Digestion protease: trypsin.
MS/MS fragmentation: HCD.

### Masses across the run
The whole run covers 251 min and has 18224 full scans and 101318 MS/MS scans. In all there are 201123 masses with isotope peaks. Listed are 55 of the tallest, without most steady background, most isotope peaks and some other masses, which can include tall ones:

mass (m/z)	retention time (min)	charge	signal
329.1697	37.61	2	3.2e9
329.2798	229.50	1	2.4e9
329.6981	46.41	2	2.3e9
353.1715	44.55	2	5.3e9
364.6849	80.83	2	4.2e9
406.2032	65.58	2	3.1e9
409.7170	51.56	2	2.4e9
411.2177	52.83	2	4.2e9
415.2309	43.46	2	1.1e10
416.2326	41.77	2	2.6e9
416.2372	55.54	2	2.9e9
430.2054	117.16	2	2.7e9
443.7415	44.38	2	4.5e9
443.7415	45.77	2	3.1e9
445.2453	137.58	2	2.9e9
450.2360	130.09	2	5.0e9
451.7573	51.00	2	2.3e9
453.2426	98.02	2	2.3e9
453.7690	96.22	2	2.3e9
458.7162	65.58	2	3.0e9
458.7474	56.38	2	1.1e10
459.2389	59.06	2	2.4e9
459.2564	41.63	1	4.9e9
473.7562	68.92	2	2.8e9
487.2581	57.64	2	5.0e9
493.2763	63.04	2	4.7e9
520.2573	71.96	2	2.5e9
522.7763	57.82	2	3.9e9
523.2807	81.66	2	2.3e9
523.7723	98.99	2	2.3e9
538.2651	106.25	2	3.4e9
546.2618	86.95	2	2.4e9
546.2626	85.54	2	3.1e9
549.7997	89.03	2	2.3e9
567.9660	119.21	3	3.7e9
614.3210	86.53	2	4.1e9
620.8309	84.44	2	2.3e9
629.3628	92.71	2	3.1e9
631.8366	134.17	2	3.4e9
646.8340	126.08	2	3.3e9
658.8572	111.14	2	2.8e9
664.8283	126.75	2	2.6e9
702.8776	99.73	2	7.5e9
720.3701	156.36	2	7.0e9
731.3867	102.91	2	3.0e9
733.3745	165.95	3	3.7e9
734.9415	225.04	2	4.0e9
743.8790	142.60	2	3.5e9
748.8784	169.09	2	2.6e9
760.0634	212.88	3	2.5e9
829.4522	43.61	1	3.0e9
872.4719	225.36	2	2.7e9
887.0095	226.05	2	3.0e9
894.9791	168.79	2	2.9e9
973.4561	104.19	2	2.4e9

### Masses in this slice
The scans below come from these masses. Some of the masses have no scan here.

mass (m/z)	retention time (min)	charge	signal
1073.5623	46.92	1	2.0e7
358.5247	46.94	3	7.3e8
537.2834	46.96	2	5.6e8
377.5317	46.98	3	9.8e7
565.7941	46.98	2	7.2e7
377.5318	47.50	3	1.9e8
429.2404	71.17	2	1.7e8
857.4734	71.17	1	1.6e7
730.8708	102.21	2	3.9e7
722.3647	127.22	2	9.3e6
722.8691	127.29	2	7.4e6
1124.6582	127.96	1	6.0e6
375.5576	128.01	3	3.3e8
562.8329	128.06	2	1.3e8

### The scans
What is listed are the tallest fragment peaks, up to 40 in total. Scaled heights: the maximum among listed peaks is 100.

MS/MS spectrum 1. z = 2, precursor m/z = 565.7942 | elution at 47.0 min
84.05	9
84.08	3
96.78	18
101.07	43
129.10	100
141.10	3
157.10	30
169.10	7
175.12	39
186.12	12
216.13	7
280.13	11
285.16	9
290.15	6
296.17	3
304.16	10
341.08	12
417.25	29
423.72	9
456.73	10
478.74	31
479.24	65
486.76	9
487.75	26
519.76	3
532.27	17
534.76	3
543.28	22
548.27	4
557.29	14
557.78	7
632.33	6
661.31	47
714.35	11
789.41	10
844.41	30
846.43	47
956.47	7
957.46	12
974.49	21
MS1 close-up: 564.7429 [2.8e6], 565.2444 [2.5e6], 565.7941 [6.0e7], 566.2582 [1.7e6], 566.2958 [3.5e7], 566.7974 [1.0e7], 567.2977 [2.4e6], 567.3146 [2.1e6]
Best candidate: GVQK(cam)EDIER
Conf.: 0.75
Matched peaks:
84.05	9	immonium E-H2O
84.08	3	n/a
96.78	18	n/a
101.07	43	immonium Q
129.10	100	a2
141.10	3	n/a
157.10	30	b2
169.10	7	n/a
175.12	39	y1
186.12	12	n/a
216.13	7	n/a
280.13	11	n/a
285.16	9	b3
290.15	6	n/a
296.17	3	n/a
304.16	10	y2
341.08	12	n/a
417.25	29	y3
423.72	9	y6++
456.73	10	n/a
478.74	31	b8++
479.24	65	y7-NH3++
486.76	9	n/a
487.75	26	y7++
519.76	3	n/a
532.27	17	y4
534.76	3	n/a
543.28	22	n/a
548.27	4	n/a
557.29	14	p-NH3++
557.78	7	n/a
632.33	6	n/a
661.31	47	y5
714.35	11	b6
789.41	10	n/a
844.41	30	n/a
846.43	47	y6
956.47	7	b8
957.46	12	y7-NH3
974.49	21	y7

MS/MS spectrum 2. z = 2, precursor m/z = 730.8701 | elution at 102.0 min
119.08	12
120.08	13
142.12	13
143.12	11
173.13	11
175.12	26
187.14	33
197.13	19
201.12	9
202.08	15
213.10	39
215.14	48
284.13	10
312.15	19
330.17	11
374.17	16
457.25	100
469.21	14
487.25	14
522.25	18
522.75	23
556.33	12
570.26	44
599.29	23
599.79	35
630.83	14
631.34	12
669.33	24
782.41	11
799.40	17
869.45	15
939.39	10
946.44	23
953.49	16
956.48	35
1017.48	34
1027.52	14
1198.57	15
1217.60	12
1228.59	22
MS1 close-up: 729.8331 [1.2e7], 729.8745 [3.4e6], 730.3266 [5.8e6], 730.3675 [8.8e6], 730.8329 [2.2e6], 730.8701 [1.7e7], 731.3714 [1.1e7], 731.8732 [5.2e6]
Best candidate: EISIAM(ox)DQVPANR as its M+1 isotope
Conf.: 0.99
Matched peaks:
119.08	12	n/a
120.08	13	n/a
142.12	13	n/a
143.12	11	n/a
173.13	11	n/a
175.12	26	y1
187.14	33	n/a
197.13	19	n/a
201.12	9	n/a
202.08	15	n/a
213.10	39	n/a
215.14	48	a2
284.13	10	n/a
312.15	19	b3-H2O
330.17	11	b3
374.17	16	n/a
457.25	100	y4
469.21	14	n/a
487.25	14	n/a
522.25	18	n/a
522.75	23	n/a
556.33	12	y5
570.26	44	n/a
599.29	23	n/a
599.79	35	n/a
630.83	14	n/a
631.34	12	n/a
669.33	24	n/a
782.41	11	n/a
799.40	17	y7
869.45	15	n/a
939.39	10	n/a
946.44	23	y8
953.49	16	n/a
956.48	35	n/a
1017.48	34	y9
1027.52	14	n/a
1198.57	15	n/a
1217.60	12	y11
1228.59	22	n/a

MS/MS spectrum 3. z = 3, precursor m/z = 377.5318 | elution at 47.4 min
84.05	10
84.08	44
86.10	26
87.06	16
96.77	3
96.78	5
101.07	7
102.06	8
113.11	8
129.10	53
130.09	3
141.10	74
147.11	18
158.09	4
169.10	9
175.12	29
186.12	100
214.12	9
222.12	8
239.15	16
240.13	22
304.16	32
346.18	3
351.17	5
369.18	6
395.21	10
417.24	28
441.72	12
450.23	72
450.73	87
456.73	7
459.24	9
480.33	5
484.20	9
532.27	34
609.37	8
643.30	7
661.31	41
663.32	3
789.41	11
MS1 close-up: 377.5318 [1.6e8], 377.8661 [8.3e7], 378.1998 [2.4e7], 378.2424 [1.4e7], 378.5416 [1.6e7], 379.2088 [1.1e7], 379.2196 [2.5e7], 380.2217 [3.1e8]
Best candidate: (cam)-GVQKEDIER
Conf.: 0.70
Matched peaks:
84.05	10	immonium E-H2O
84.08	44	immonium K-NH3
86.10	26	immonium L/I
87.06	16	a1
96.77	3	n/a
96.78	5	n/a
101.07	7	immonium Q
102.06	8	immonium E
113.11	8	n/a
129.10	53	n/a
130.09	3	n/a
141.10	74	n/a
147.11	18	n/a
158.09	4	y1-NH3
169.10	9	n/a
175.12	29	y1
186.12	100	a2
214.12	9	b2
222.12	8	n/a
239.15	16	n/a
240.13	22	n/a
304.16	32	y2
346.18	3	n/a
351.17	5	n/a
369.18	6	n/a
395.21	10	y6++
417.24	28	y3
441.72	12	n/a
450.23	72	y7-H2O++
450.73	87	y7-NH3++
456.73	7	n/a
459.24	9	y7++
480.33	5	n/a
484.20	9	n/a
532.27	34	y4
609.37	8	n/a
643.30	7	y5-H2O
661.31	41	y5
663.32	3	n/a
789.41	11	y6

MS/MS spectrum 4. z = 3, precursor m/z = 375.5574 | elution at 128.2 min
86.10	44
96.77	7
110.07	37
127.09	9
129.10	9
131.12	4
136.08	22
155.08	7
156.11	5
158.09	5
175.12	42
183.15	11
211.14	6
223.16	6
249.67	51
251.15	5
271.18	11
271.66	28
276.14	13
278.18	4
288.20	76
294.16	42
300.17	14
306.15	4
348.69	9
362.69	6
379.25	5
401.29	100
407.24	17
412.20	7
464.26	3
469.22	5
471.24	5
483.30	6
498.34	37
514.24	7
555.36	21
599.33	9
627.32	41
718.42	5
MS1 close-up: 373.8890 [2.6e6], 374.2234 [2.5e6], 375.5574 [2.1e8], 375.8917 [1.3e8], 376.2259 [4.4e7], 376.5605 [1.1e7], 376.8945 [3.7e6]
Best candidate: GVHLYGPLLR
Conf.: 0.99
Matched peaks:
86.10	44	immonium L/I
96.77	7	n/a
110.07	37	immonium H
127.09	9	int GP-CO
129.10	9	a2
131.12	4	n/a
136.08	22	immonium Y
155.08	7	int GP
156.11	5	n/a
158.09	5	y1-NH3
175.12	42	y1
183.15	11	int PL-CO
211.14	6	int PL
223.16	6	int HL-CO
249.67	51	y4++
251.15	5	int HL
271.18	11	y2-NH3
271.66	28	n/a
276.14	13	b3-H2O
278.18	4	y5++
288.20	76	y2
294.16	42	b3
300.17	14	n/a
306.15	4	n/a
348.69	9	n/a
362.69	6	b7++
379.25	5	a4
401.29	100	y3
407.24	17	b4
412.20	7	n/a
464.26	3	n/a
469.22	5	n/a
471.24	5	int HLYG
483.30	6	n/a
498.34	37	y4
514.24	7	n/a
555.36	21	y5
599.33	9	a6
627.32	41	b6
718.42	5	y6

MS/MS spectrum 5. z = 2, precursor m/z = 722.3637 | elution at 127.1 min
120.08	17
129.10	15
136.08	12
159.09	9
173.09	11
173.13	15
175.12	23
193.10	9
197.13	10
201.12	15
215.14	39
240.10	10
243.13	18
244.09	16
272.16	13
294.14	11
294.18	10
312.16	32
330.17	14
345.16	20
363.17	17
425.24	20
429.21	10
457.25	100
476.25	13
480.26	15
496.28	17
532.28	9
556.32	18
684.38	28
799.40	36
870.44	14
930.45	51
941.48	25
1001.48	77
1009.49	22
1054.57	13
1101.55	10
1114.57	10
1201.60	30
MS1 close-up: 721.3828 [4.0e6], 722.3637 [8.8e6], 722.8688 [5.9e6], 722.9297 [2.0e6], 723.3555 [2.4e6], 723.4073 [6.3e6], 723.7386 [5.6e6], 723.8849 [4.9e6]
Best candidate: EISIAMDQVPANR
Conf.: 0.99
Matched peaks:
120.08	17	n/a
129.10	15	n/a
136.08	12	n/a
159.09	9	n/a
173.09	11	n/a
173.13	15	int IS-CO
175.12	23	y1
193.10	9	n/a
197.13	10	int VP
201.12	15	int IS
215.14	39	a2
240.10	10	n/a
243.13	18	b2
244.09	16	int DQ
272.16	13	int SIA
294.14	11	n/a
294.18	10	n/a
312.16	32	b3-H2O
330.17	14	b3
345.16	20	n/a
363.17	17	n/a
425.24	20	b4-H2O
429.21	10	n/a
457.25	100	y4
476.25	13	n/a
480.26	15	n/a
496.28	17	b5-H2O
532.28	9	n/a
556.32	18	y5
684.38	28	y6
799.40	36	y7
870.44	14	n/a
930.45	51	y8
941.48	25	n/a
1001.48	77	y9
1009.49	22	n/a
1054.57	13	n/a
1101.55	10	n/a
1114.57	10	y10
1201.60	30	y11

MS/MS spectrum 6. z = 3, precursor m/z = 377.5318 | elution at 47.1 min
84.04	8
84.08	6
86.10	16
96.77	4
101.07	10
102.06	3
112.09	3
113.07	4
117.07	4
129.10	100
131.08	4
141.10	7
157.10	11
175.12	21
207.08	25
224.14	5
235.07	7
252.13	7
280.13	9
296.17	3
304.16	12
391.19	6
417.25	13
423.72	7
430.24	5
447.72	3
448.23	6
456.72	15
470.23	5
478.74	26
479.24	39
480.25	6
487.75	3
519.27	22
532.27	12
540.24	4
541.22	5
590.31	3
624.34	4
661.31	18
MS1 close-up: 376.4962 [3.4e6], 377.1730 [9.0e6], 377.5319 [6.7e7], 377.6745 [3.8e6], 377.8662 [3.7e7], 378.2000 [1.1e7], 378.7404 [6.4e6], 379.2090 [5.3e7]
Best candidate: GVQK(cam)EDIER
Conf.: 0.75
Matched peaks:
84.04	8	immonium E-H2O
84.08	6	n/a
86.10	16	immonium L/I
96.77	4	n/a
101.07	10	immonium Q
102.06	3	immonium E
112.09	3	immonium R-NH3
113.07	4	n/a
117.07	4	n/a
129.10	100	a2
131.08	4	n/a
141.10	7	n/a
157.10	11	b2
175.12	21	y1
207.08	25	n/a
224.14	5	n/a
235.07	7	n/a
252.13	7	n/a
280.13	9	n/a
296.17	3	n/a
304.16	12	y2
391.19	6	n/a
417.25	13	y3
423.72	7	y6++
430.24	5	n/a
447.72	3	n/a
448.23	6	n/a
456.72	15	n/a
470.23	5	n/a
478.74	26	n/a
479.24	39	y7-NH3++
480.25	6	n/a
487.75	3	y7++
519.27	22	n/a
532.27	12	y4
540.24	4	n/a
541.22	5	n/a
590.31	3	n/a
624.34	4	n/a
661.31	18	y5

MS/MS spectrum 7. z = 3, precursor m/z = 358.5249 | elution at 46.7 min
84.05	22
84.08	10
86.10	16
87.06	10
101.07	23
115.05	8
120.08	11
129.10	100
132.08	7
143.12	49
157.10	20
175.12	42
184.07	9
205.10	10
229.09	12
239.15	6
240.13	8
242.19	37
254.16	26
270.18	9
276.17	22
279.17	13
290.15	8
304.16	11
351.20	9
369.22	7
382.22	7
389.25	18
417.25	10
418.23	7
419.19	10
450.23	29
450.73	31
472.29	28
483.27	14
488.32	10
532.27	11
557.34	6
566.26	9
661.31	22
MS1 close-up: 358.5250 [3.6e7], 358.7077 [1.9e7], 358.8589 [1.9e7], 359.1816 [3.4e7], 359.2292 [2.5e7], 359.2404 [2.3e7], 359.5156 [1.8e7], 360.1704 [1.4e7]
Best candidate: GVQKEDIER
Conf.: 0.99
Matched peaks:
84.05	22	immonium E-H2O
84.08	10	immonium K-NH3
86.10	16	immonium L/I
87.06	10	n/a
101.07	23	immonium Q
115.05	8	n/a
120.08	11	n/a
129.10	100	a2
132.08	7	n/a
143.12	49	n/a
157.10	20	b2
175.12	42	y1
184.07	9	n/a
205.10	10	n/a
229.09	12	n/a
239.15	6	n/a
240.13	8	n/a
242.19	37	n/a
254.16	26	n/a
270.18	9	n/a
276.17	22	n/a
279.17	13	n/a
290.15	8	n/a
304.16	11	y2
351.20	9	n/a
369.22	7	n/a
382.22	7	n/a
389.25	18	n/a
417.25	10	y3
418.23	7	n/a
419.19	10	n/a
450.23	29	n/a
450.73	31	y7-NH3++
472.29	28	n/a
483.27	14	n/a
488.32	10	n/a
532.27	11	y4
557.34	6	n/a
566.26	9	n/a
661.31	22	y5

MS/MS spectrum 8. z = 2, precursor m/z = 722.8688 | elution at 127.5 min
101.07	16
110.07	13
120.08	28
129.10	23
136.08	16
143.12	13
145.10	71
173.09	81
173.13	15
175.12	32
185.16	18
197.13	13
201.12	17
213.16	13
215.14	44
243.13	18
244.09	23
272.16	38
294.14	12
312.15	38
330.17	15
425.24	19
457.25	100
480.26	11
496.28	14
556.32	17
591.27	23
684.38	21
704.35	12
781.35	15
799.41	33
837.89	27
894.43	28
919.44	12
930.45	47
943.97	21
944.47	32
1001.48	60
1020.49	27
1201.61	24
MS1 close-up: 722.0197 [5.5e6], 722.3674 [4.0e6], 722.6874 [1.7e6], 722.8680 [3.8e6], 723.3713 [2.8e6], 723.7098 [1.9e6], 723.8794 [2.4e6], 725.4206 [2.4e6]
Best candidate: EISIAMDQVPANR as its M+1 isotope
Conf.: 0.99
Matched peaks:
101.07	16	immonium Q
110.07	13	n/a
120.08	28	n/a
129.10	23	n/a
136.08	16	n/a
143.12	13	n/a
145.10	71	n/a
173.09	81	n/a
173.13	15	int IS-CO
175.12	32	y1
185.16	18	n/a
197.13	13	int VP
201.12	17	int IS
213.16	13	n/a
215.14	44	a2
243.13	18	b2
244.09	23	int DQ
272.16	38	int SIA
294.14	12	n/a
312.15	38	b3-H2O
330.17	15	b3
425.24	19	b4-H2O
457.25	100	y4
480.26	11	n/a
496.28	14	b5-H2O
556.32	17	y5
591.27	23	n/a
684.38	21	y6
704.35	12	n/a
781.35	15	n/a
799.41	33	y7
837.89	27	n/a
894.43	28	n/a
919.44	12	n/a
930.45	47	y8
943.97	21	n/a
944.47	32	n/a
1001.48	60	y9
1020.49	27	n/a
1201.61	24	y11

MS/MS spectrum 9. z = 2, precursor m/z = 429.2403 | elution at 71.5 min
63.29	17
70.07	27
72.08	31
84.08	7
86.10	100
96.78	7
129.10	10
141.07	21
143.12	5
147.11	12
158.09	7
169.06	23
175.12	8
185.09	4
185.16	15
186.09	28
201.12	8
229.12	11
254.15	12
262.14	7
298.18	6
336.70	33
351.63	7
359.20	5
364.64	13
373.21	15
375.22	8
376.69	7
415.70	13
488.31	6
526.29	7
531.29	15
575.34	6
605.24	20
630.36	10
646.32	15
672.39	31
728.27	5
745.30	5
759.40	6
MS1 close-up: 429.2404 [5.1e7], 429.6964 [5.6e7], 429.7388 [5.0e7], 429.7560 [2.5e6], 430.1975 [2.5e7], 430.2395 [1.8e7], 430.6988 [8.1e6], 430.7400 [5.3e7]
Best candidate: ANPSLLDK
Conf.: 0.95
Matched peaks:
63.29	17	n/a
70.07	27	immonium P
72.08	31	n/a
84.08	7	immonium K-NH3
86.10	100	immonium L/I
96.78	7	n/a
129.10	10	y1-H2O
141.07	21	n/a
143.12	5	n/a
147.11	12	y1
158.09	7	a2
169.06	23	b2-NH3
175.12	8	n/a
185.09	4	int PS
185.16	15	n/a
186.09	28	b2
201.12	8	int SL
229.12	11	int LD
254.15	12	n/a
262.14	7	y2
298.18	6	int PSL
336.70	33	y6++
351.63	7	n/a
359.20	5	n/a
364.64	13	n/a
373.21	15	n/a
375.22	8	y3
376.69	7	n/a
415.70	13	n/a
488.31	6	y4
526.29	7	int PSLLD
531.29	15	n/a
575.34	6	y5
605.24	20	n/a
630.36	10	n/a
646.32	15	n/a
672.39	31	y6
728.27	5	n/a
745.30	5	n/a
759.40	6	n/a

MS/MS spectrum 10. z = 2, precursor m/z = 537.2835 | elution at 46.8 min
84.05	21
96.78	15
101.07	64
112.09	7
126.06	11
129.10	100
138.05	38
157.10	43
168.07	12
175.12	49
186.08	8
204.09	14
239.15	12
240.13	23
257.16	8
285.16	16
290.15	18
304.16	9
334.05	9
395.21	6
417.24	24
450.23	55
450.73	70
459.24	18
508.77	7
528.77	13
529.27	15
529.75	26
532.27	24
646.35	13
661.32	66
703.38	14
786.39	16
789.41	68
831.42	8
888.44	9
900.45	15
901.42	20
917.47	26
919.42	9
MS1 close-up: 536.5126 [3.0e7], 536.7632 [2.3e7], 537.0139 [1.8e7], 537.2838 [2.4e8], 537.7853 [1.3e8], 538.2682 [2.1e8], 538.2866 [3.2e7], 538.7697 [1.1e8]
Same neutral mass as scan 7, in a different charge state and at about the same time. Shared peaks include scan 7's b2, y1, y2, y3, y4 and y5.
Best candidate: GVQKEDIER
Conf.: 0.99
Matched peaks:
84.05	21	immonium E-H2O
96.78	15	n/a
101.07	64	immonium Q
112.09	7	immonium R-NH3
126.06	11	n/a
129.10	100	a2
138.05	38	n/a
157.10	43	b2
168.07	12	n/a
175.12	49	y1
186.08	8	n/a
204.09	14	n/a
239.15	12	n/a
240.13	23	n/a
257.16	8	a3
285.16	16	b3
290.15	18	n/a
304.16	9	y2
334.05	9	n/a
395.21	6	y6++
417.24	24	y3
450.23	55	n/a
450.73	70	y7-NH3++
459.24	18	y7++
508.77	7	y8++
528.77	13	p-NH3++
529.27	15	n/a
529.75	26	n/a
532.27	24	y4
646.35	13	n/a
661.32	66	y5
703.38	14	n/a
786.39	16	n/a
789.41	68	y6
831.42	8	n/a
888.44	9	n/a
900.45	15	n/a
901.42	20	n/a
917.47	26	y7
919.42	9	n/a

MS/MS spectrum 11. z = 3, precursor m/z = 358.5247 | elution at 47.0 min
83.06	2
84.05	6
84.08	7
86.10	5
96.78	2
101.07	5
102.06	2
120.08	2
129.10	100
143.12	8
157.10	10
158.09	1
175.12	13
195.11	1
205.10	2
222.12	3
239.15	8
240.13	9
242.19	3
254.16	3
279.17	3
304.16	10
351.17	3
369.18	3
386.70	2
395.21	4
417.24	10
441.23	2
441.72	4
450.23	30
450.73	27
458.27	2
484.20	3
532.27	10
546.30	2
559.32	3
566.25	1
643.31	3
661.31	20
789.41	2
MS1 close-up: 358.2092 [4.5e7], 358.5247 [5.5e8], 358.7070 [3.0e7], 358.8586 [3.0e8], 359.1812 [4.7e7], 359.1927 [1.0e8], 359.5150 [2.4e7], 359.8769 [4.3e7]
The same neutral mass as scan 10, in a different charge state and at about the same time. Shared peaks include scan 10's b2, y1, y2, y3, y4, y5, y6 and y6++.
Best candidate: GVQKEDIER
Conf.: 0.99
Matched peaks:
83.06	2	n/a
84.05	6	immonium E-H2O
84.08	7	immonium K-NH3
86.10	5	immonium L/I
96.78	2	n/a
101.07	5	immonium Q
102.06	2	immonium E
120.08	2	n/a
129.10	100	a2
143.12	8	n/a
157.10	10	b2
158.09	1	y1-NH3
175.12	13	y1
195.11	1	n/a
205.10	2	n/a
222.12	3	n/a
239.15	8	n/a
240.13	9	n/a
242.19	3	n/a
254.16	3	n/a
279.17	3	n/a
304.16	10	y2
351.17	3	n/a
369.18	3	n/a
386.70	2	y6-NH3++
395.21	4	y6++
417.24	10	y3
441.23	2	n/a
441.72	4	b8-NH3++
450.23	30	b8++
450.73	27	y7-NH3++
458.27	2	n/a
484.20	3	n/a
532.27	10	y4
546.30	2	n/a
559.32	3	n/a
566.25	1	n/a
643.31	3	y5-H2O
661.31	20	y5
789.41	2	y6

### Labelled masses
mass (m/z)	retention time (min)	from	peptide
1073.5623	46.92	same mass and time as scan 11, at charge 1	GVQKEDIER
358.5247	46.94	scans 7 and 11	GVQKEDIER
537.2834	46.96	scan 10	GVQKEDIER
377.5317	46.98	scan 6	GVQK(cam)EDIER (uncertain)
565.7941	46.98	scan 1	GVQK(cam)EDIER (uncertain)
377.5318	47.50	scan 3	(cam)-GVQKEDIER (uncertain)
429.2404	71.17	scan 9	ANPSLLDK
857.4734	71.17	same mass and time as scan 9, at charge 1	ANPSLLDK
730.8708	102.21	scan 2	EISIAM(ox)DQVPANR as its M+1 isotope
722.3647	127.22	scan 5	EISIAMDQVPANR
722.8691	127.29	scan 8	EISIAMDQVPANR as its M+1 isotope
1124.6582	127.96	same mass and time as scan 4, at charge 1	GVHLYGPLLR
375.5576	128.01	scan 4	GVHLYGPLLR
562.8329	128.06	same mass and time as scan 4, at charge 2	GVHLYGPLLR